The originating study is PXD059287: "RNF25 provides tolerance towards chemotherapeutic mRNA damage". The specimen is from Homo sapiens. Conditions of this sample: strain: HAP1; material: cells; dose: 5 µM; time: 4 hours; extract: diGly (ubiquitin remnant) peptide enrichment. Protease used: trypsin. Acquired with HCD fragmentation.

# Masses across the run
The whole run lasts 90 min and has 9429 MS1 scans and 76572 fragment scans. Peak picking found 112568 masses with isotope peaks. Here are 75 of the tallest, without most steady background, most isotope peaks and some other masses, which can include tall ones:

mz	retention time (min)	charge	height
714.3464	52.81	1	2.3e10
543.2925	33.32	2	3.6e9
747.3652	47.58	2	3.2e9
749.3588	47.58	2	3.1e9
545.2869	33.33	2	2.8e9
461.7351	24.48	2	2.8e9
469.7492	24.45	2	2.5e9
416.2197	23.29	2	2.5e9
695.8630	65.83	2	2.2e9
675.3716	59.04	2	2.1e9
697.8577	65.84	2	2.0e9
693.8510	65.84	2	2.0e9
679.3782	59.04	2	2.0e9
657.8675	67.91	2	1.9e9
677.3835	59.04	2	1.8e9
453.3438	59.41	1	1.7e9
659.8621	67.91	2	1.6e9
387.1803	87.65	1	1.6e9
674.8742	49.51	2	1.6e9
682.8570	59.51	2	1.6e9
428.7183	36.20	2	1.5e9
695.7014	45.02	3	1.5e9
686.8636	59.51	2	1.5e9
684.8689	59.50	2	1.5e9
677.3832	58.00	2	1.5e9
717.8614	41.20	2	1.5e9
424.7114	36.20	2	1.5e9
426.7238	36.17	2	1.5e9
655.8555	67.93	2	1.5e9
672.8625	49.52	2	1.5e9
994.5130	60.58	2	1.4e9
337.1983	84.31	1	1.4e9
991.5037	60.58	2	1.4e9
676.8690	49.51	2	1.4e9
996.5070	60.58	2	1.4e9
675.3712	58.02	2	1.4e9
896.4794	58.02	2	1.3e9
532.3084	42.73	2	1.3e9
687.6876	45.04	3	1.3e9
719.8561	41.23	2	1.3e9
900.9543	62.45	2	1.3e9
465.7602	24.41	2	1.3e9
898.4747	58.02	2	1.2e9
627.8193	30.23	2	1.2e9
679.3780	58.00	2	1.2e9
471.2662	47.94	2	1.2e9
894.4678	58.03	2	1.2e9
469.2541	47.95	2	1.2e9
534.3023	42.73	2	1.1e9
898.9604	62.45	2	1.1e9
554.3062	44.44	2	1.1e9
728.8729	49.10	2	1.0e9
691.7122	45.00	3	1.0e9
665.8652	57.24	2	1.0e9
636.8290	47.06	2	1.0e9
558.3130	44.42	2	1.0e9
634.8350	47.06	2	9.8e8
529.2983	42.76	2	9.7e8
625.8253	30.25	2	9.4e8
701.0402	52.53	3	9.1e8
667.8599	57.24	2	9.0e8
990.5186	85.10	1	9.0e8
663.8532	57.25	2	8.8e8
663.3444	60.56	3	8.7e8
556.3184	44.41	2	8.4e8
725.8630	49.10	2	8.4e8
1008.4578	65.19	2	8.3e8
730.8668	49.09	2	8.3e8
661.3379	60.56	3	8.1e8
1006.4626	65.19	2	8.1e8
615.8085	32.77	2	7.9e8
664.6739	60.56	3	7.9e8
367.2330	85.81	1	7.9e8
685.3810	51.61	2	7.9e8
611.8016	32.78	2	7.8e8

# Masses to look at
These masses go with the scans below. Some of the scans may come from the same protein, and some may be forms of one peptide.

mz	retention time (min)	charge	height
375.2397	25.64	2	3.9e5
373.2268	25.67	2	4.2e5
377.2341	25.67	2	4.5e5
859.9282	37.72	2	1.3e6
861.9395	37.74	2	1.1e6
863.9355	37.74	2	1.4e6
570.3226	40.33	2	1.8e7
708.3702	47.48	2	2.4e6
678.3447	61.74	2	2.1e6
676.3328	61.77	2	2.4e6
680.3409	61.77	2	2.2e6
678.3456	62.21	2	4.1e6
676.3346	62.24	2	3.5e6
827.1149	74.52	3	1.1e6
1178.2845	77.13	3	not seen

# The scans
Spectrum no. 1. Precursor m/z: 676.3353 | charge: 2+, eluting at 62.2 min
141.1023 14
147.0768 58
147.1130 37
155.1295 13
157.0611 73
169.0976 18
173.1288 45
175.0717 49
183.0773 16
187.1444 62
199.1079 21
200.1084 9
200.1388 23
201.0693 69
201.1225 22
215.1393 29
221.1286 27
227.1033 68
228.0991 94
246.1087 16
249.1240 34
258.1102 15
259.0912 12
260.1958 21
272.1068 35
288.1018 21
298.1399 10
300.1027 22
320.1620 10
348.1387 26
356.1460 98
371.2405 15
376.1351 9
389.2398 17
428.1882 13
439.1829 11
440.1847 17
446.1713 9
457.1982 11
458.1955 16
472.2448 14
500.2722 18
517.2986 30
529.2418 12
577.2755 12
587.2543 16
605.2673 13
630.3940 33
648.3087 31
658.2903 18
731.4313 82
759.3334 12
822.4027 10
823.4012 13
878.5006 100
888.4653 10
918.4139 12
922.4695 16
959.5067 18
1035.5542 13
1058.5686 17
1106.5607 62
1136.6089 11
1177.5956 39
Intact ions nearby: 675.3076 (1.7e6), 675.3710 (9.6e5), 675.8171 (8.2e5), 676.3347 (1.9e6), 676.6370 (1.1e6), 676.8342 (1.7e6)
Putative peptide: SSAC[+125.0477]FTLQELK
ID confidence: high
Source protein: Ran GTPase-activating protein 1 (RANGAP1, P46060)
Fragment ions:
141.1023 14 ?
147.0768 58 a(2)
147.1130 37 y(1)
155.1295 13 ?
157.0611 73 b(2)-H2O
169.0976 18 ?
173.1288 45 ?
175.0717 49 b(2)
183.0773 16 ?
187.1444 62 int TL-CO
199.1079 21 ?
200.1084 9 ?
200.1388 23 ?
201.0693 69 ?
201.1225 22 ?
215.1393 29 int TL
221.1286 27 int FT-CO
227.1033 68 ?
228.0991 94 b(3)-H2O
246.1087 16 b(3)
249.1240 34 int FT
258.1102 15 int QE
259.0912 12 ?
260.1958 21 y(2)
272.1068 35 int AC[+125.0477]-CO
288.1018 21 ?
298.1399 10 ?
300.1027 22 int AC[+125.0477]
320.1620 10 ?
348.1387 26 int C[+125.0477]F-CO
356.1460 98 ?
371.2405 15 ?
376.1351 9 int C[+125.0477]F
389.2398 17 y(3)
428.1882 13 ?
439.1829 11 ?
440.1847 17 ?
446.1713 9 ?
457.1982 11 ?
458.1955 16 ?
472.2448 14 int TLQE
500.2722 18 y(4)-NH3
517.2986 30 y(4)
529.2418 12 ?
577.2755 12 ?
587.2543 16 ?
605.2673 13 ?
630.3940 33 ?
648.3087 31 ?
658.2903 18 ?
731.4313 82 y(6)
759.3334 12 ?
822.4027 10 ?
823.4012 13 ?
878.5006 100 y(7)
888.4653 10 ?
918.4139 12 ?
922.4695 16 ?
959.5067 18 ?
1035.5542 13 ?
1058.5686 17 ?
1106.5607 62 y(8)
1136.6089 11 ?
1177.5956 39 y(9)

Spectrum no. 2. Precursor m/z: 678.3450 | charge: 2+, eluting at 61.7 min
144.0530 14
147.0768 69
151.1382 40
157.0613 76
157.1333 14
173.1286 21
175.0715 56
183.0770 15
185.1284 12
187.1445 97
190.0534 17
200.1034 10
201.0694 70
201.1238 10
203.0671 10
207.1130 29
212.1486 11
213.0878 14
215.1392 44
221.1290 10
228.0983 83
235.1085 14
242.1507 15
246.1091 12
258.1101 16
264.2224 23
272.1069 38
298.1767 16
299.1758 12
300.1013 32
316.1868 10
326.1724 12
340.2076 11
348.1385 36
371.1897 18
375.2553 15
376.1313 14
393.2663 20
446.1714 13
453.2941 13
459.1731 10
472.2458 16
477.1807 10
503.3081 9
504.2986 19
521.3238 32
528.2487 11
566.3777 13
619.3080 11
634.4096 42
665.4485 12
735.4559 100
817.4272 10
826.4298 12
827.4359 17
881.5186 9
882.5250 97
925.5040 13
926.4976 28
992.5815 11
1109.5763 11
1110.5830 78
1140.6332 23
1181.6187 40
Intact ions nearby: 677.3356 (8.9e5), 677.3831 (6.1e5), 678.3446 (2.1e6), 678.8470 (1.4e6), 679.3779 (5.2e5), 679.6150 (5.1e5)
Against scan 1, the neutral mass is about 4.02 Da heavier. Recurring here: that scan's b(2) and b(3). Shifted by that mass: scan 1's y(1) to 151.1382, y(2) to 264.2224, y(3) to 393.2663, y(4) to 521.3238, y(6) to 735.4559.
Putative peptide: SSAC[+125.0477]FTLQELK[+4.0251]
ID confidence: high
Source protein: Ran GTPase-activating protein 1 (RANGAP1, P46060)
Fragment ions:
144.0530 14 ?
147.0768 69 a(2)
151.1382 40 y(1)
157.0613 76 b(2)-H2O
157.1333 14 ?
173.1286 21 ?
175.0715 56 b(2)
183.0770 15 ?
185.1284 12 ?
187.1445 97 int TL-CO
190.0534 17 ?
200.1034 10 ?
201.0694 70 ?
201.1238 10 ?
203.0671 10 ?
207.1130 29 ?
212.1486 11 ?
213.0878 14 ?
215.1392 44 int TL
221.1290 10 ?
228.0983 83 b(3)-H2O
235.1085 14 ?
242.1507 15 int LQ
246.1091 12 b(3)
258.1101 16 int QE
264.2224 23 y(2)
272.1069 38 int AC[+125.0477]-CO
298.1767 16 ?
299.1758 12 ?
300.1013 32 int AC[+125.0477]
316.1868 10 ?
326.1724 12 ?
340.2076 11 ?
348.1385 36 int C[+125.0477]F-CO
371.1897 18 ?
375.2553 15 y(3)-H2O
376.1313 14 int C[+125.0477]F
393.2663 20 y(3)
446.1714 13 ?
453.2941 13 ?
459.1731 10 int C[+125.0477]FT-H2O
472.2458 16 ?
477.1807 10 int C[+125.0477]FT
503.3081 9 y(4)-H2O
504.2986 19 y(4)-NH3
521.3238 32 y(4)
528.2487 11 ?
566.3777 13 ?
619.3080 11 ?
634.4096 42 y(5)
665.4485 12 ?
735.4559 100 y(6)
817.4272 10 ?
826.4298 12 ?
827.4359 17 ?
881.5186 9 ?
882.5250 97 y(7)
925.5040 13 ?
926.4976 28 ?
992.5815 11 ?
1109.5763 11 ?
1110.5830 78 y(8)
1140.6332 23 ?
1181.6187 40 y(9)

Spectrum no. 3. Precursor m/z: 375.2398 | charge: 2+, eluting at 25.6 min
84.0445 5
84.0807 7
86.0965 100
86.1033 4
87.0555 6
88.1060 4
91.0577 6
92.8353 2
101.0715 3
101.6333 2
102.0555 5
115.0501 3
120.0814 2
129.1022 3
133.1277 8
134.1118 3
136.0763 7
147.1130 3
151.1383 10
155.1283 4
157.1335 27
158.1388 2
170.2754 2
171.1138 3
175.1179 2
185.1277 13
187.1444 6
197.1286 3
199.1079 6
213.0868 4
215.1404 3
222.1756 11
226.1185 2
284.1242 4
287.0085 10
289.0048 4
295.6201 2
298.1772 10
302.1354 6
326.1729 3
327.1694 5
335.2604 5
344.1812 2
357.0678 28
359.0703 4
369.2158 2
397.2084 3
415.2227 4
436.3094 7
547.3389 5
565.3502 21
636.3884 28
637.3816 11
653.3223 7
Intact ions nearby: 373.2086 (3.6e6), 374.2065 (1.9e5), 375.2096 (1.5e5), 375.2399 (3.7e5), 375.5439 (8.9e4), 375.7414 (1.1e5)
Putative peptide: LAETLAK(+4)
ID confidence: very high
Source protein: Ran GTPase-activating protein 1 (RANGAP1, P46060)
Fragment ions:
84.0445 5 E-H2O immonium
84.0807 7 ?
86.0965 100 L/I immonium
86.1033 4 ?
87.0555 6 ?
88.1060 4 ?
91.0577 6 ?
92.8353 2 ?
101.0715 3 ?
101.6333 2 ?
102.0555 5 E immonium
115.0501 3 ?
120.0814 2 ?
129.1022 3 ?
133.1277 8 y(1)-H2O
134.1118 3 y(1)-NH3
136.0763 7 ?
147.1130 3 ?
151.1383 10 y(1)
155.1283 4 ?
157.1335 27 a(2)
158.1388 2 a(2) M+1
170.2754 2 ?
171.1138 3 ?
175.1179 2 ?
185.1277 13 b(2)
187.1444 6 int TL-CO
197.1286 3 int TL-H2O
199.1079 6 ?
213.0868 4 ?
215.1404 3 int TL
222.1756 11 y(2)
226.1185 2 ?
284.1242 4 int AET-H2O
287.0085 10 ?
289.0048 4 ?
295.6201 2 ?
298.1772 10 ?
302.1354 6 int AET
326.1729 3 int ETL-H2O
327.1694 5 ?
335.2604 5 y(3)
344.1812 2 int ETL
357.0678 28 ?
359.0703 4 ?
369.2158 2 ?
397.2084 3 b(4)-H2O
415.2227 4 b(4)
436.3094 7 y(4)
547.3389 5 y(5)-H2O
565.3502 21 y(5)
636.3884 28 y(6)
637.3816 11 ?
653.3223 7 ?

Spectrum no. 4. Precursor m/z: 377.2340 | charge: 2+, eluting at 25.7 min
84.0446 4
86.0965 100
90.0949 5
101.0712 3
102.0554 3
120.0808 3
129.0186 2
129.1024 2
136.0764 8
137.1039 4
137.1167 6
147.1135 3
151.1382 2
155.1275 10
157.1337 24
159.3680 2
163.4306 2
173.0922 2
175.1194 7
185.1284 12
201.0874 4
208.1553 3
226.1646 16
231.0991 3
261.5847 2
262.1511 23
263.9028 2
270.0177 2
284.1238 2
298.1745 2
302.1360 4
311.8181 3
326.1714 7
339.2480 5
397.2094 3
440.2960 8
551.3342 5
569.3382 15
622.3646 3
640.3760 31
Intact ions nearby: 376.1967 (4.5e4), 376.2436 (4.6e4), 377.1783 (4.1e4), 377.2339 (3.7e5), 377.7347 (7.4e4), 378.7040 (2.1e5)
Against scan 3, this peptide measures about 3.99 Da heavier. Recurring here: scan 3's b(2). Moved by the same mass: scan 3's y(1) to 155.1275, y(2) to 226.1646, y(3) to 339.2480, y(4) to 440.2960, y(5) to 569.3382.
Putative peptide: LAETLAK(+8)
ID confidence: very high
Source protein: Ran GTPase-activating protein 1 (RANGAP1, P46060)
Fragment ions:
84.0446 4 E-H2O immonium
86.0965 100 L/I immonium
90.0949 5 ?
101.0712 3 ?
102.0554 3 E immonium
120.0808 3 ?
129.0186 2 ?
129.1024 2 ?
136.0764 8 ?
137.1039 4 ?
137.1167 6 y(1)-H2O
147.1135 3 ?
151.1382 2 ?
155.1275 10 y(1)
157.1337 24 a(2)
159.3680 2 ?
163.4306 2 ?
173.0922 2 int AE-CO
175.1194 7 ?
185.1284 12 b(2)
201.0874 4 int AE
208.1553 3 y(2)-H2O
226.1646 16 y(2)
231.0991 3 int ET
261.5847 2 ?
262.1511 23 ?
263.9028 2 ?
270.0177 2 ?
284.1238 2 int AET-H2O
298.1745 2 ?
302.1360 4 int AET
311.8181 3 ?
326.1714 7 ?
339.2480 5 y(3)
397.2094 3 b(4)-H2O
440.2960 8 y(4)
551.3342 5 ?
569.3382 15 y(5)
622.3646 3 y(6)-H2O
640.3760 31 y(6)

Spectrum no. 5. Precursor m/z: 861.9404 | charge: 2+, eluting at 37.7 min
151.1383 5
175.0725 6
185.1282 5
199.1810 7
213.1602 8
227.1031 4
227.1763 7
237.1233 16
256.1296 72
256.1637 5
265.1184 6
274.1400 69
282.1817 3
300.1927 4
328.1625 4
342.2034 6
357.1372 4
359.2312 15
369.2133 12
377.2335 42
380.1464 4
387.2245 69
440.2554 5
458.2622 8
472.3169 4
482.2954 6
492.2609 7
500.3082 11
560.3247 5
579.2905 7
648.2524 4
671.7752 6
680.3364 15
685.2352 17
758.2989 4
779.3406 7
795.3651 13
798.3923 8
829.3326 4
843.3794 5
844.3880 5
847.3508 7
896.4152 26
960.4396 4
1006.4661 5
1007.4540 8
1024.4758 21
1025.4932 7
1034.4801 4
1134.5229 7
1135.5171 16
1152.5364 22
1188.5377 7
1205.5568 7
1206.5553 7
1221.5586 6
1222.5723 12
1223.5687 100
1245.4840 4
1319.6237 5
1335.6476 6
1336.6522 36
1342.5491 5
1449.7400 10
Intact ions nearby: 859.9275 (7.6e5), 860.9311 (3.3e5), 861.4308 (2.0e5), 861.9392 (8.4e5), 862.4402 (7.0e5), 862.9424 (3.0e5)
Putative peptide: SSVLIAQQTDTSDPEK(+4)
ID confidence: very high
Source protein: Ran GTPase-activating protein 1 (RANGAP1, P46060)
Fragment ions:
151.1383 5 y(1)
175.0725 6 b(2)
185.1282 5 int IA
199.1810 7 int LI-CO
213.1602 8 int VL
227.1031 4 int PE
227.1763 7 int LI
237.1233 16 ?
256.1296 72 b(3)-H2O
256.1637 5 ?
265.1184 6 ?
274.1400 69 b(3)
282.1817 3 int SVL-H2O
300.1927 4 int SVL
328.1625 4 int AQQ
342.2034 6 ?
357.1372 4 ?
359.2312 15 a(4)
369.2133 12 b(4)-H2O
377.2335 42 y(3)
380.1464 4 ?
387.2245 69 b(4)
440.2554 5 ?
458.2622 8 ?
472.3169 4 a(5)
482.2954 6 b(5)-H2O
492.2609 7 y(4)
500.3082 11 b(5)
560.3247 5 ?
579.2905 7 y(5)
648.2524 4 ?
671.7752 6 ?
680.3364 15 y(6)
685.2352 17 ?
758.2989 4 ?
779.3406 7 ?
795.3651 13 y(7)
798.3923 8 ?
829.3326 4 ?
843.3794 5 ?
844.3880 5 ?
847.3508 7 ?
896.4152 26 y(8)
960.4396 4 ?
1006.4661 5 y(9)-H2O
1007.4540 8 y(9)-NH3
1024.4758 21 y(9)
1025.4932 7 ?
1034.4801 4 ?
1134.5229 7 y(10)-H2O
1135.5171 16 ?
1152.5364 22 y(10)
1188.5377 7 ?
1205.5568 7 y(11)-H2O
1206.5553 7 y(11)-H2O M+1
1221.5586 6 ?
1222.5723 12 ?
1223.5687 100 y(11)
1245.4840 4 ?
1319.6237 5 y(12)-NH3
1335.6476 6 ?
1336.6522 36 y(12)
1342.5491 5 ?
1449.7400 10 y(13)

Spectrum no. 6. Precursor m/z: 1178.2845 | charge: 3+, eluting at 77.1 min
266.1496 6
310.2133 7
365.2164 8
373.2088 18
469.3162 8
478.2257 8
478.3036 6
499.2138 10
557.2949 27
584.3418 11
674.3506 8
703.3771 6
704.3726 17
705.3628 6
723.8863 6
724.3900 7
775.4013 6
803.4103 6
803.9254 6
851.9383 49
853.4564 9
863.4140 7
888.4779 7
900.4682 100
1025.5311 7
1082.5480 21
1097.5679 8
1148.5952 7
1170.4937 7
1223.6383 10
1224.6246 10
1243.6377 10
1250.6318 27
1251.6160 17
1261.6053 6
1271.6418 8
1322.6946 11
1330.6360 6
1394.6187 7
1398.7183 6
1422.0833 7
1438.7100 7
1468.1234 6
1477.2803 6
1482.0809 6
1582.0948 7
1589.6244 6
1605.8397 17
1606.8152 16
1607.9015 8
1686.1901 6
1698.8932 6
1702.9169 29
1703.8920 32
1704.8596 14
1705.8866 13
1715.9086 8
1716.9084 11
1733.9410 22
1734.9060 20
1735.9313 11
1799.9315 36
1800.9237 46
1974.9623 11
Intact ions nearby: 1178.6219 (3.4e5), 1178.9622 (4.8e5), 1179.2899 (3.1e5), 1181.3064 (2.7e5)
Putative peptide: K(gg)ILDPNTGEPAPVLSSPPPADVSTFLAFPSPEK
ID confidence: very high
Source protein: Ran GTPase-activating protein 1 (RANGAP1, P46060)
Fragment ions:
266.1496 6 int PAP
310.2133 7 int PVL
365.2164 8 int PAPV
373.2088 18 y(3)
469.3162 8 b(3)
478.2257 8 ?
478.3036 6 int PAPVL
499.2138 10 int PNTGE
557.2949 27 y(5)
584.3418 11 b(4)
674.3506 8 b(12)++
703.3771 6 ?
704.3726 17 y(6)
705.3628 6 ?
723.8863 6 b(13)++
724.3900 7 b(13)++ M+1
775.4013 6 y(7)
803.4103 6 y(15)++
803.9254 6 ?
851.9383 49 y(16)++
853.4564 9 ?
863.4140 7 ?
888.4779 7 y(8)
900.4682 100 y(17)++
1025.5311 7 ?
1082.5480 21 b(9)
1097.5679 8 b(21)-NH3++
1148.5952 7 ?
1170.4937 7 ?
1223.6383 10 y(11)
1224.6246 10 ?
1243.6377 10 ?
1250.6318 27 b(11)
1251.6160 17 ?
1261.6053 6 ?
1271.6418 8 ?
1322.6946 11 y(12)
1330.6360 6 ?
1394.6187 7 ?
1398.7183 6 ?
1422.0833 7 ?
1438.7100 7 ?
1468.1234 6 ?
1477.2803 6 ?
1482.0809 6 ?
1582.0948 7 ?
1589.6244 6 ?
1605.8397 17 y(15)
1606.8152 16 ?
1607.9015 8 ?
1686.1901 6 ?
1698.8932 6 ?
1702.9169 29 ?
1703.8920 32 ?
1704.8596 14 ?
1705.8866 13 ?
1715.9086 8 b(16)-H2O
1716.9084 11 b(16)-NH3
1733.9410 22 b(16)
1734.9060 20 ?
1735.9313 11 ?
1799.9315 36 y(17)
1800.9237 46 y(17) M+1
1974.9623 11 ?

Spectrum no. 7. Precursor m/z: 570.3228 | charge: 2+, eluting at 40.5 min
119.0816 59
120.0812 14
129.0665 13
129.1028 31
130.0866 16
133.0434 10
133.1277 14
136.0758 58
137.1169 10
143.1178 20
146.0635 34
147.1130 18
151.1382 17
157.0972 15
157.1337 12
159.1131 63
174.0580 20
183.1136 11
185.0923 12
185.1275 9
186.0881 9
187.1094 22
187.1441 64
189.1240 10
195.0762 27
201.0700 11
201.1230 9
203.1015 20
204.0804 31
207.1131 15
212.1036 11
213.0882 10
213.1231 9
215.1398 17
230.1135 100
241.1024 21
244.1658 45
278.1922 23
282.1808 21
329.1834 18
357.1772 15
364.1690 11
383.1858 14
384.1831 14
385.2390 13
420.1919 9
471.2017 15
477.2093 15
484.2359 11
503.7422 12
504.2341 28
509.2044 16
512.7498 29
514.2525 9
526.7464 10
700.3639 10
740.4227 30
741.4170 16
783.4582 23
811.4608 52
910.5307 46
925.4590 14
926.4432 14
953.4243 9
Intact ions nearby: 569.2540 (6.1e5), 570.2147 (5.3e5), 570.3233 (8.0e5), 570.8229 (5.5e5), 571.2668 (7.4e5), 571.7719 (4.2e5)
Putative peptide: TQVAGGQLSFK(+4)
ID confidence: very high
Source protein: Ran GTPase-activating protein 1 (RANGAP1, P46060)
Fragment ions:
119.0816 59 ?
120.0812 14 F immonium
129.0665 13 ?
129.1028 31 ?
130.0866 16 ?
133.0434 10 ?
133.1277 14 y(1)-H2O
136.0758 58 ?
137.1169 10 ?
143.1178 20 ?
146.0635 34 ?
147.1130 18 ?
151.1382 17 y(1)
157.0972 15 ?
157.1337 12 ?
159.1131 63 ?
174.0580 20 ?
183.1136 11 ?
185.0923 12 ?
185.1275 9 ?
186.0881 9 int AGG
187.1094 22 ?
187.1441 64 ?
189.1240 10 ?
195.0762 27 ?
201.0700 11 ?
201.1230 9 ?
203.1015 20 ?
204.0804 31 ?
207.1131 15 ?
212.1036 11 b(2)-H2O
213.0882 10 b(2)-NH3
213.1231 9 ?
215.1398 17 ?
230.1135 100 b(2)
241.1024 21 ?
244.1658 45 ?
278.1922 23 ?
282.1808 21 ?
329.1834 18 b(3)
357.1772 15 ?
364.1690 11 ?
383.1858 14 ?
384.1831 14 ?
385.2390 13 y(3)
420.1919 9 ?
471.2017 15 ?
477.2093 15 ?
484.2359 11 ?
503.7422 12 ?
504.2341 28 ?
509.2044 16 ?
512.7498 29 ?
514.2525 9 ?
526.7464 10 ?
700.3639 10 ?
740.4227 30 y(7)
741.4170 16 ?
783.4582 23 ?
811.4608 52 y(8)
910.5307 46 y(9)
925.4590 14 ?
926.4432 14 ?
953.4243 9 ?

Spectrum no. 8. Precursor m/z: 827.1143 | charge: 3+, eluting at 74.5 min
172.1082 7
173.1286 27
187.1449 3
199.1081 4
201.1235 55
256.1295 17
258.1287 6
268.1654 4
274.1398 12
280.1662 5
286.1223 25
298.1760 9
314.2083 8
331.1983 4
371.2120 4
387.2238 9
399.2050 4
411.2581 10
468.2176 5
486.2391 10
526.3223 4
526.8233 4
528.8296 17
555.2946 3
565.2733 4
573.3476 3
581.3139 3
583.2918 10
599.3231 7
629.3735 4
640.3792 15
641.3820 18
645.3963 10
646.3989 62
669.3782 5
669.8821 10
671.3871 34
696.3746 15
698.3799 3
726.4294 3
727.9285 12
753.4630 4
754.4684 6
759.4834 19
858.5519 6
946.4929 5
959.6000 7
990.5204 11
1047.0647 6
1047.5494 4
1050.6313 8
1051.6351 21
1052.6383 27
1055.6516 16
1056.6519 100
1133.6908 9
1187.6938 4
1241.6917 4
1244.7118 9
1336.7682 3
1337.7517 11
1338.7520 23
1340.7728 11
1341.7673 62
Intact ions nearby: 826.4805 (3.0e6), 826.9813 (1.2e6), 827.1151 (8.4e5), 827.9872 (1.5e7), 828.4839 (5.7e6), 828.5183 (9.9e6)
Compared with scan 5, the neutral mass is about 756.45 Da heavier. Shared peaks include scan 5's b(3) and b(4). Moved by the same mass: scan 5's y(3) to 1133.6908 (y(10) here).
Putative peptide: SSVLIAQQTDTSDPEK(+8)VVSAFLK(+8)
ID confidence: low
Source protein: Ran GTPase-activating protein 1 (RANGAP1, P46060), if the peptide is right
Fragment ions:
172.1082 7 ?
173.1286 27 ?
187.1449 3 ?
199.1081 4 ?
201.1235 55 ?
256.1295 17 b(3)-H2O
258.1287 6 ?
268.1654 4 ?
274.1398 12 b(3)
280.1662 5 ?
286.1223 25 ?
298.1760 9 ?
314.2083 8 ?
331.1983 4 ?
371.2120 4 ?
387.2238 9 b(4)
399.2050 4 ?
411.2581 10 ?
468.2176 5 ?
486.2391 10 ?
526.3223 4 ?
526.8233 4 ?
528.8296 17 ?
555.2946 3 ?
565.2733 4 ?
573.3476 3 y(5)
581.3139 3 ?
583.2918 10 ?
599.3231 7 ?
629.3735 4 ?
640.3792 15 ?
641.3820 18 ?
645.3963 10 ?
646.3989 62 ?
669.3782 5 ?
669.8821 10 ?
671.3871 34 ?
696.3746 15 ?
698.3799 3 ?
726.4294 3 ?
727.9285 12 ?
753.4630 4 ?
754.4684 6 ?
759.4834 19 ?
858.5519 6 ?
946.4929 5 y(17)-NH3++
959.6000 7 ?
990.5204 11 y(18)++
1047.0647 6 y(19)++
1047.5494 4 ?
1050.6313 8 ?
1051.6351 21 ?
1052.6383 27 ?
1055.6516 16 ?
1056.6519 100 ?
1133.6908 9 y(10)
1187.6938 4 ?
1241.6917 4 ?
1244.7118 9 ?
1336.7682 3 ?
1337.7517 11 ?
1338.7520 23 ?
1340.7728 11 ?
1341.7673 62 ?

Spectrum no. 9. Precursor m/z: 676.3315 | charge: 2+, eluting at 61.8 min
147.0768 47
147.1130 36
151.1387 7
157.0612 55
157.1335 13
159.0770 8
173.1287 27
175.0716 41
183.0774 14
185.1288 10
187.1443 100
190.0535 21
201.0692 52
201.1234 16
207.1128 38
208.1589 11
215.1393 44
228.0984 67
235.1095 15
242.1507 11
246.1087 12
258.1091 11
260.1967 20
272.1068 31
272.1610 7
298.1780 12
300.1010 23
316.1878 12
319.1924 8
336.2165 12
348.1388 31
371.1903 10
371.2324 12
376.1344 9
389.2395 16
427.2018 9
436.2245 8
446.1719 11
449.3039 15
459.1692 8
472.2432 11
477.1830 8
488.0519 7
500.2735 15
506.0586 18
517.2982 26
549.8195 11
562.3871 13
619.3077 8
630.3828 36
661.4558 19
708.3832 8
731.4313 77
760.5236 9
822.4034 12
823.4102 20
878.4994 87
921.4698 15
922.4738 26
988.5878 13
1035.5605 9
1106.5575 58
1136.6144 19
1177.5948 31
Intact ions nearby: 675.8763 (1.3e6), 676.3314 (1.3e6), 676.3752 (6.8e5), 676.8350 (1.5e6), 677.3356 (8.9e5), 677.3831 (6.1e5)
Same precursor as scan 1 and at about the same time. Recurring here: that scan's y(1), y(2), y(3), y(4), y(6), y(7), y(8) and y(9).
Putative peptide: SSAC[+125.0477]FTLQELK
ID confidence: high
Source protein: Ran GTPase-activating protein 1 (RANGAP1, P46060)
Fragment ions:
147.0768 47 a(2)
147.1130 36 y(1)
151.1387 7 ?
157.0612 55 b(2)-H2O
157.1335 13 ?
159.0770 8 int SA
173.1287 27 ?
175.0716 41 b(2)
183.0774 14 ?
185.1288 10 ?
187.1443 100 int TL-CO
190.0535 21 ?
201.0692 52 ?
201.1234 16 ?
207.1128 38 ?
208.1589 11 ?
215.1393 44 int TL
228.0984 67 b(3)-H2O
235.1095 15 ?
242.1507 11 int LQ
246.1087 12 b(3)
258.1091 11 int QE
260.1967 20 y(2)
272.1068 31 int AC[+125.0477]-CO
272.1610 7 ?
298.1780 12 ?
300.1010 23 int AC[+125.0477]
316.1878 12 ?
319.1924 8 ?
336.2165 12 ?
348.1388 31 int C[+125.0477]F-CO
371.1903 10 int LQE
371.2324 12 y(3)-H2O
376.1344 9 int C[+125.0477]F
389.2395 16 y(3)
427.2018 9 ?
436.2245 8 ?
446.1719 11 ?
449.3039 15 ?
459.1692 8 int C[+125.0477]FT-H2O
472.2432 11 int TLQE
477.1830 8 int C[+125.0477]FT
488.0519 7 ?
500.2735 15 y(4)-NH3
506.0586 18 ?
517.2982 26 y(4)
549.8195 11 ?
562.3871 13 ?
619.3077 8 ?
630.3828 36 y(5)
661.4558 19 ?
708.3832 8 ?
731.4313 77 y(6)
760.5236 9 ?
822.4034 12 ?
823.4102 20 ?
878.4994 87 y(7)
921.4698 15 ?
922.4738 26 ?
988.5878 13 ?
1035.5605 9 ?
1106.5575 58 y(8)
1136.6144 19 ?
1177.5948 31 y(9)

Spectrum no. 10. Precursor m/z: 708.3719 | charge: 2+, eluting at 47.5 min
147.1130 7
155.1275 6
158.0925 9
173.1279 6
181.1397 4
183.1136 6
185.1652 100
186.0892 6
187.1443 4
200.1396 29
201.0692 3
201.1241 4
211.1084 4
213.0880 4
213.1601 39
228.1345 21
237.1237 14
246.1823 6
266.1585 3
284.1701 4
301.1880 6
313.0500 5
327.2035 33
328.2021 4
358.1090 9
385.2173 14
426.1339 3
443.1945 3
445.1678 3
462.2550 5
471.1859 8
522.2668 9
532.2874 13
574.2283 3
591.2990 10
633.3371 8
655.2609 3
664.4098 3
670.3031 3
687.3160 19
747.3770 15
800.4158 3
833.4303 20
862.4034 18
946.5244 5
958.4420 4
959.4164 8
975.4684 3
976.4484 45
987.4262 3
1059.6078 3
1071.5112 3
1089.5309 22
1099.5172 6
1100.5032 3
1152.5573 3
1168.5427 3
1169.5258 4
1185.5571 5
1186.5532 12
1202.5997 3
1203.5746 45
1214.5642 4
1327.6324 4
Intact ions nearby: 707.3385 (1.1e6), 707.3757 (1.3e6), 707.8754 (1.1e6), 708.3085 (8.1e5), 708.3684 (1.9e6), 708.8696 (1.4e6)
Putative peptide: VINLNDNTFTEK(+8)
ID confidence: very high
Source protein: Ran GTPase-activating protein 1 (RANGAP1, P46060)
Fragment ions:
147.1130 7 ?
155.1275 6 y(1)
158.0925 9 ?
173.1279 6 ?
181.1397 4 ?
183.1136 6 ?
185.1652 100 a(2)
186.0892 6 ?
187.1443 4 ?
200.1396 29 int IN-CO
201.0692 3 ?
201.1241 4 ?
211.1084 4 ?
213.0880 4 ?
213.1601 39 b(2)
228.1345 21 int IN
237.1237 14 ?
246.1823 6 ?
266.1585 3 y(2)-H2O
284.1701 4 y(2)
301.1880 6 ?
313.0500 5 ?
327.2035 33 b(3)
328.2021 4 ?
358.1090 9 ?
385.2173 14 y(3)
426.1339 3 ?
443.1945 3 ?
445.1678 3 int NDNT
462.2550 5 ?
471.1859 8 ?
522.2668 9 ?
532.2874 13 y(4)
574.2283 3 ?
591.2990 10 ?
633.3371 8 y(5)
655.2609 3 ?
664.4098 3 ?
670.3031 3 ?
687.3160 19 ?
747.3770 15 y(6)
800.4158 3 ?
833.4303 20 ?
862.4034 18 y(7)
946.5244 5 ?
958.4420 4 y(8)-H2O
959.4164 8 y(8)-NH3
975.4684 3 ?
976.4484 45 y(8)
987.4262 3 ?
1059.6078 3 ?
1071.5112 3 ?
1089.5309 22 y(9)
1099.5172 6 ?
1100.5032 3 ?
1152.5573 3 ?
1168.5427 3 ?
1169.5258 4 ?
1185.5571 5 y(10)-H2O
1186.5532 12 y(10)-NH3
1202.5997 3 ?
1203.5746 45 y(10)
1214.5642 4 ?
1327.6324 4 ?

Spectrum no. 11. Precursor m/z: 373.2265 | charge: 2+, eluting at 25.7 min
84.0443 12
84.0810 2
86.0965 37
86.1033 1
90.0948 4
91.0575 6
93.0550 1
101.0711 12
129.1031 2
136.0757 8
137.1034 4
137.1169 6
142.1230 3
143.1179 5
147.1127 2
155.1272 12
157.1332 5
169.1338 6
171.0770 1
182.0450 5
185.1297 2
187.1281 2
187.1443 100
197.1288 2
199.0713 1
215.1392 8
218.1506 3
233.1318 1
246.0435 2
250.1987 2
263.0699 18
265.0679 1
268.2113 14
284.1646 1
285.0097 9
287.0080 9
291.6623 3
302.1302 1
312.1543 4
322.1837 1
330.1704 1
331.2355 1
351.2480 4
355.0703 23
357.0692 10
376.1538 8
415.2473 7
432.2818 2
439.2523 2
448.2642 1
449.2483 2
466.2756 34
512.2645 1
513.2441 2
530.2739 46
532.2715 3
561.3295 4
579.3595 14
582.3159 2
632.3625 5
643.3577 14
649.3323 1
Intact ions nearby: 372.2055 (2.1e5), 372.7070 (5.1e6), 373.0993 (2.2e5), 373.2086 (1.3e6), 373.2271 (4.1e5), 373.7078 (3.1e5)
Against scan 3, this peptide measures about 4.03 Da lighter. The peaks in common include that scan's b(2). Moved by the same mass: that scan's y(1) to 147.1127, y(2) to 218.1506, y(3) to 331.2355, y(4) to 432.2818, y(5) to 561.3295.
Putative peptide: LAETLAK
ID confidence: high
Source protein: Ran GTPase-activating protein 1 (RANGAP1, P46060)
Fragment ions:
84.0443 12 E-H2O immonium
84.0810 2 K-NH3 immonium
86.0965 37 L/I immonium
86.1033 1 ?
90.0948 4 ?
91.0575 6 ?
93.0550 1 ?
101.0711 12 ?
129.1031 2 y(1)-H2O
136.0757 8 ?
137.1034 4 ?
137.1169 6 ?
142.1230 3 ?
143.1179 5 ?
147.1127 2 y(1)
155.1272 12 ?
157.1332 5 a(2)
169.1338 6 ?
171.0770 1 ?
182.0450 5 ?
185.1297 2 b(2)
187.1281 2 ?
187.1443 100 ?
197.1288 2 ?
199.0713 1 ?
215.1392 8 ?
218.1506 3 y(2)
233.1318 1 ?
246.0435 2 ?
250.1987 2 ?
263.0699 18 ?
265.0679 1 ?
268.2113 14 ?
284.1646 1 ?
285.0097 9 ?
287.0080 9 ?
291.6623 3 ?
302.1302 1 ?
312.1543 4 ?
322.1837 1 ?
330.1704 1 ?
331.2355 1 y(3)
351.2480 4 ?
355.0703 23 ?
357.0692 10 ?
376.1538 8 ?
415.2473 7 ?
432.2818 2 y(4)
439.2523 2 ?
448.2642 1 ?
449.2483 2 ?
466.2756 34 ?
512.2645 1 ?
513.2441 2 ?
530.2739 46 ?
532.2715 3 ?
561.3295 4 y(5)
579.3595 14 ?
582.3159 2 ?
632.3625 5 y(6)
643.3577 14 ?
649.3323 1 ?

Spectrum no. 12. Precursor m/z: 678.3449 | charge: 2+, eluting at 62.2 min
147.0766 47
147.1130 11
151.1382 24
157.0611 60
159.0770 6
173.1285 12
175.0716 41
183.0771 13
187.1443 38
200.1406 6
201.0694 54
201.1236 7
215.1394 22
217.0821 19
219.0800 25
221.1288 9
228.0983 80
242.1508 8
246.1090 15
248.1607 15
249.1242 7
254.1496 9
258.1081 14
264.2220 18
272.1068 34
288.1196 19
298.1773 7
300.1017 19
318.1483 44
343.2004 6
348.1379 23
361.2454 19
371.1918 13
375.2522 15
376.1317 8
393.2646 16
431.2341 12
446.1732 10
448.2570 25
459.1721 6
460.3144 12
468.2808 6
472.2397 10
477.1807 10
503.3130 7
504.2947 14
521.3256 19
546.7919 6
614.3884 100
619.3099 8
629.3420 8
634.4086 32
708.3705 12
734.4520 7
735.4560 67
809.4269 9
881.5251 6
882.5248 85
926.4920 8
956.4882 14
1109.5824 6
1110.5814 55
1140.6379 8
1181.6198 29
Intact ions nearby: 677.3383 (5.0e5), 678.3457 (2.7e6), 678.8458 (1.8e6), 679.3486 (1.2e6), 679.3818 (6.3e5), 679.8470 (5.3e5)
The same precursor as scan 2 and at about the same time. Shared peaks include scan 2's y(2), y(3), y(4), y(5), y(6), y(7), y(8) and y(9).
Putative peptide: SSAC[+125.0477]FTLQELK[+4.0251]
ID confidence: high
Source protein: Ran GTPase-activating protein 1 (RANGAP1, P46060)
Fragment ions:
147.0766 47 a(2)
147.1130 11 ?
151.1382 24 y(1)
157.0611 60 b(2)-H2O
159.0770 6 int SA
173.1285 12 ?
175.0716 41 b(2)
183.0771 13 ?
187.1443 38 int TL-CO
200.1406 6 ?
201.0694 54 ?
201.1236 7 ?
215.1394 22 int TL
217.0821 19 ?
219.0800 25 ?
221.1288 9 int FT-CO
228.0983 80 b(3)-H2O
242.1508 8 int LQ
246.1090 15 b(3)
248.1607 15 ?
249.1242 7 int FT
254.1496 9 ?
258.1081 14 int QE
264.2220 18 y(2)
272.1068 34 int AC[+125.0477]-CO
288.1196 19 ?
298.1773 7 ?
300.1017 19 int AC[+125.0477]
318.1483 44 ?
343.2004 6 int TLQ
348.1379 23 int C[+125.0477]F-CO
361.2454 19 ?
371.1918 13 int LQE
375.2522 15 y(3)-H2O
376.1317 8 int C[+125.0477]F
393.2646 16 y(3)
431.2341 12 ?
446.1732 10 ?
448.2570 25 ?
459.1721 6 int C[+125.0477]FT-H2O
460.3144 12 ?
468.2808 6 ?
472.2397 10 int TLQE
477.1807 10 int C[+125.0477]FT
503.3130 7 y(4)-H2O
504.2947 14 y(4)-NH3
521.3256 19 y(4)
546.7919 6 y(8)-H2O++
614.3884 100 ?
619.3099 8 ?
629.3420 8 ?
634.4086 32 y(5)
708.3705 12 ?
734.4520 7 ?
735.4560 67 y(6)
809.4269 9 ?
881.5251 6 ?
882.5248 85 y(7)
926.4920 8 ?
956.4882 14 ?
1109.5824 6 ?
1110.5814 55 y(8)
1140.6379 8 ?
1181.6198 29 y(9)

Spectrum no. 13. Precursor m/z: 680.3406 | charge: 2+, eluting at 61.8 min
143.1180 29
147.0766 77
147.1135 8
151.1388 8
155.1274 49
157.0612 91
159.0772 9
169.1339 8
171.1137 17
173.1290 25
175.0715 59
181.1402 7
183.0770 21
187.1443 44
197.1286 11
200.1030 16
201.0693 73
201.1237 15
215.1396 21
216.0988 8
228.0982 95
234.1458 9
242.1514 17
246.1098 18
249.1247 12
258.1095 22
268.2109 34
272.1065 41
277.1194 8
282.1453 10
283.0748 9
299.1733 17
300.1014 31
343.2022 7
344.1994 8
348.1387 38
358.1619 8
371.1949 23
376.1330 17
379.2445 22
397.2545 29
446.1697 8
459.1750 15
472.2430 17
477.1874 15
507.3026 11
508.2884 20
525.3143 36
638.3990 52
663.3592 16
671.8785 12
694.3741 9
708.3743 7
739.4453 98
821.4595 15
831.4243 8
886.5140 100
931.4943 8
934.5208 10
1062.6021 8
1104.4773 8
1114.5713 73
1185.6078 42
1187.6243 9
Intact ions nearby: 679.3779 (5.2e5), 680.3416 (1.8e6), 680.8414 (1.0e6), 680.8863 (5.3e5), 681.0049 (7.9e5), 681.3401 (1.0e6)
Against scan 1, this peptide measures about 8.01 Da heavier. Recurring here: that scan's b(2) and b(3). Moved by the same mass: that scan's y(1) to 155.1274, y(2) to 268.2109, y(3) to 397.2545, y(4) to 525.3143, y(6) to 739.4453.
Putative peptide: SSAC[+125.0477]FTLQELK[+8.0142]
ID confidence: high
Source protein: Ran GTPase-activating protein 1 (RANGAP1, P46060)
Fragment ions:
143.1180 29 ?
147.0766 77 a(2)
147.1135 8 ?
151.1388 8 ?
155.1274 49 y(1)
157.0612 91 b(2)-H2O
159.0772 9 int SA
169.1339 8 ?
171.1137 17 ?
173.1290 25 ?
175.0715 59 b(2)
181.1402 7 ?
183.0770 21 ?
187.1443 44 int TL-CO
197.1286 11 int TL-H2O
200.1030 16 ?
201.0693 73 ?
201.1237 15 ?
215.1396 21 int TL
216.0988 8 ?
228.0982 95 b(3)-H2O
234.1458 9 ?
242.1514 17 int LQ
246.1098 18 b(3)
249.1247 12 int FT
258.1095 22 int QE
268.2109 34 y(2)
272.1065 41 int AC[+125.0477]-CO
277.1194 8 ?
282.1453 10 ?
283.0748 9 ?
299.1733 17 ?
300.1014 31 int AC[+125.0477]
343.2022 7 ?
344.1994 8 ?
348.1387 38 int C[+125.0477]F-CO
358.1619 8 ?
371.1949 23 int LQE
376.1330 17 int C[+125.0477]F
379.2445 22 y(3)-H2O
397.2545 29 y(3)
446.1697 8 ?
459.1750 15 ?
472.2430 17 int TLQE
477.1874 15 ?
507.3026 11 y(4)-H2O
508.2884 20 y(4)-NH3
525.3143 36 y(4)
638.3990 52 y(5)
663.3592 16 ?
671.8785 12 ?
694.3741 9 ?
708.3743 7 ?
739.4453 98 y(6)
821.4595 15 ?
831.4243 8 ?
886.5140 100 y(7)
931.4943 8 ?
934.5208 10 ?
1062.6021 8 ?
1104.4773 8 ?
1114.5713 73 y(8)
1185.6078 42 y(9)
1187.6243 9 ?

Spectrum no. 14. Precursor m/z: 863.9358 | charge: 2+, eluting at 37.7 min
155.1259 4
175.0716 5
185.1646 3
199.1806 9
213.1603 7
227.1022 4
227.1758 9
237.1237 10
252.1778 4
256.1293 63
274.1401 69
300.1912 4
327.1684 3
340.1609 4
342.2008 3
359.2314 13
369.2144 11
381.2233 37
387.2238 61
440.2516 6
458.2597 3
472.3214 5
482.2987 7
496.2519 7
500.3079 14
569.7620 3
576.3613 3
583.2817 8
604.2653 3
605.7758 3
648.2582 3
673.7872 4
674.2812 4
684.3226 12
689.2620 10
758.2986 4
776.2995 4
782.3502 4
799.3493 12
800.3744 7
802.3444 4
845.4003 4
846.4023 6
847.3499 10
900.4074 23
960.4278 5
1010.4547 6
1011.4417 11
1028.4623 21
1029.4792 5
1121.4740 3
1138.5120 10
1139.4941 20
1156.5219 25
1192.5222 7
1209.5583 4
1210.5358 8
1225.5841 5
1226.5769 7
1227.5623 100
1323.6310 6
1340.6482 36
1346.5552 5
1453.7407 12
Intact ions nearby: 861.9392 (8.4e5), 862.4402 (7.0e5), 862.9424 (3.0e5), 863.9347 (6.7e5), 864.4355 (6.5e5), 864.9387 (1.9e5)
Against scan 5, the neutral mass is about 3.99 Da heavier. Shared peaks include scan 5's b(2), b(3), b(4) and b(5). Shifted by that mass: scan 5's y(1) to 155.1259, y(3) to 381.2233, y(4) to 496.2519, y(5) to 583.2817, y(6) to 684.3226.
Putative peptide: SSVLIAQQTDTSDPEK(+8)
ID confidence: very high
Source protein: Ran GTPase-activating protein 1 (RANGAP1, P46060)
Fragment ions:
155.1259 4 y(1)
175.0716 5 b(2)
185.1646 3 int VL-CO
199.1806 9 int LI-CO
213.1603 7 int VL
227.1022 4 int PE
227.1758 9 int LI
237.1237 10 ?
252.1778 4 ?
256.1293 63 b(3)-H2O
274.1401 69 b(3)
300.1912 4 int SVL
327.1684 3 ?
340.1609 4 ?
342.2008 3 ?
359.2314 13 a(4)
369.2144 11 b(4)-H2O
381.2233 37 y(3)
387.2238 61 b(4)
440.2516 6 ?
458.2597 3 ?
472.3214 5 ?
482.2987 7 b(5)-H2O
496.2519 7 y(4)
500.3079 14 b(5)
569.7620 3 y(10)-H2O++
576.3613 3 ?
583.2817 8 y(5)
604.2653 3 ?
605.7758 3 y(11)-NH3++
648.2582 3 ?
673.7872 4 ?
674.2812 4 ?
684.3226 12 y(6)
689.2620 10 ?
758.2986 4 ?
776.2995 4 ?
782.3502 4 ?
799.3493 12 y(7)
800.3744 7 ?
802.3444 4 ?
845.4003 4 ?
846.4023 6 ?
847.3499 10 ?
900.4074 23 y(8)
960.4278 5 ?
1010.4547 6 y(9)-H2O
1011.4417 11 y(9)-NH3
1028.4623 21 y(9)
1029.4792 5 ?
1121.4740 3 ?
1138.5120 10 y(10)-H2O
1139.4941 20 y(10)-NH3
1156.5219 25 y(10)
1192.5222 7 ?
1209.5583 4 y(11)-H2O
1210.5358 8 y(11)-NH3
1225.5841 5 ?
1226.5769 7 ?
1227.5623 100 y(11)
1323.6310 6 y(12)-NH3
1340.6482 36 y(12)
1346.5552 5 ?
1453.7407 12 y(13)

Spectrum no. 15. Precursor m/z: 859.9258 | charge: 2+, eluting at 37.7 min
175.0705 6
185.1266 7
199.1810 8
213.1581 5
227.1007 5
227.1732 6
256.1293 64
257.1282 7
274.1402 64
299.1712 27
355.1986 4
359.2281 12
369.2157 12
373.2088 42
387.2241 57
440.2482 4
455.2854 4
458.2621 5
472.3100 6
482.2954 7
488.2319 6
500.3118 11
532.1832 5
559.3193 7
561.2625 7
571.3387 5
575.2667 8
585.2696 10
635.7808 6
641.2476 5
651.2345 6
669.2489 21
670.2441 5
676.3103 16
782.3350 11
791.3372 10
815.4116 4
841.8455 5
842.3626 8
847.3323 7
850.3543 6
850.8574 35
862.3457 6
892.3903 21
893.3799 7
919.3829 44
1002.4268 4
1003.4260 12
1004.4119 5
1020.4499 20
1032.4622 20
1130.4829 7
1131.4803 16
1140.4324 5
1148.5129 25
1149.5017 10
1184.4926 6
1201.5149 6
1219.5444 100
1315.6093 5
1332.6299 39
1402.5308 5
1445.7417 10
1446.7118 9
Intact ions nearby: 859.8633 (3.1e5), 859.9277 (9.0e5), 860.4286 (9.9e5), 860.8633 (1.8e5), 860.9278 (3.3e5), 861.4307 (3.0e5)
Compared with scan 5, the neutral mass is about 4.03 Da lighter. Recurring here: that scan's b(2), b(3), b(4) and b(5). Shifted by that mass: that scan's y(3) to 373.2088, y(4) to 488.2319, y(5) to 575.2667, y(6) to 676.3103, y(7) to 791.3372.
Putative peptide: SSVLIAQQTDTSDPEK
ID confidence: very high
Source protein: Ran GTPase-activating protein 1 (RANGAP1, P46060)
Fragment ions:
175.0705 6 b(2)
185.1266 7 int IA
199.1810 8 ?
213.1581 5 int VL
227.1007 5 int PE
227.1732 6 ?
256.1293 64 b(3)-H2O
257.1282 7 ?
274.1402 64 b(3)
299.1712 27 ?
355.1986 4 y(3)-H2O
359.2281 12 a(4)
369.2157 12 b(4)-H2O
373.2088 42 y(3)
387.2241 57 b(4)
440.2482 4 ?
455.2854 4 ?
458.2621 5 ?
472.3100 6 a(5)
482.2954 7 b(5)-H2O
488.2319 6 y(4)
500.3118 11 b(5)
532.1832 5 ?
559.3193 7 ?
561.2625 7 ?
571.3387 5 ?
575.2667 8 y(5)
585.2696 10 ?
635.7808 6 ?
641.2476 5 ?
651.2345 6 ?
669.2489 21 ?
670.2441 5 ?
676.3103 16 y(6)
782.3350 11 ?
791.3372 10 y(7)
815.4116 4 ?
841.8455 5 ?
842.3626 8 ?
847.3323 7 ?
850.3543 6 ?
850.8574 35 ?
862.3457 6 ?
892.3903 21 y(8)
893.3799 7 ?
919.3829 44 ?
1002.4268 4 ?
1003.4260 12 y(9)-NH3
1004.4119 5 ?
1020.4499 20 y(9)
1032.4622 20 ?
1130.4829 7 ?
1131.4803 16 y(10)-NH3
1140.4324 5 ?
1148.5129 25 y(10)
1149.5017 10 ?
1184.4926 6 ?
1201.5149 6 ?
1219.5444 100 y(11)
1315.6093 5 y(12)-NH3
1332.6299 39 y(12)
1402.5308 5 ?
1445.7417 10 ?
1446.7118 9 ?

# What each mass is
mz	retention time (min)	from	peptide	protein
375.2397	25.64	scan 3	LAETLAK(+4)	RANGAP1
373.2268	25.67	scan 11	LAETLAK	RANGAP1
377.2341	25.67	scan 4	LAETLAK(+8)	RANGAP1
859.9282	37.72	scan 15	SSVLIAQQTDTSDPEK	RANGAP1
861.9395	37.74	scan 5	SSVLIAQQTDTSDPEK(+4)	RANGAP1
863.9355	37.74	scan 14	SSVLIAQQTDTSDPEK(+8)	RANGAP1
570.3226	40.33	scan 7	TQVAGGQLSFK(+4)	RANGAP1
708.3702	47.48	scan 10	VINLNDNTFTEK(+8)	RANGAP1
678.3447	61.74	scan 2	SSAC[+125.0477]FTLQELK[+4.0251]	RANGAP1
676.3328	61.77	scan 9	SSAC[+125.0477]FTLQELK	RANGAP1
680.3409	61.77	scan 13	SSAC[+125.0477]FTLQELK[+8.0142]	RANGAP1
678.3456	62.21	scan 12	SSAC[+125.0477]FTLQELK[+4.0251]	RANGAP1
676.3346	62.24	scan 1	SSAC[+125.0477]FTLQELK	RANGAP1
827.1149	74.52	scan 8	SSVLIAQQTDTSDPEK(+8)VVSAFLK(+8) (uncertain)	RANGAP1, if the peptide is right
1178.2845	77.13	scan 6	K(gg)ILDPNTGEPAPVLSSPPPADVSTFLAFPSPEK	RANGAP1

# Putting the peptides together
- Scans 1, 2, 3, 4, 5, 6, 7, 9, 10, 11, 12, 13, 14 and 15: 6 peptides of Ran GTPase-activating protein 1 (RANGAP1, P46060). These scans cover residues 9-26, 138-148, 240-251, 413-445 and 453-468 of its 587 residues. Scan 8 may belong here too.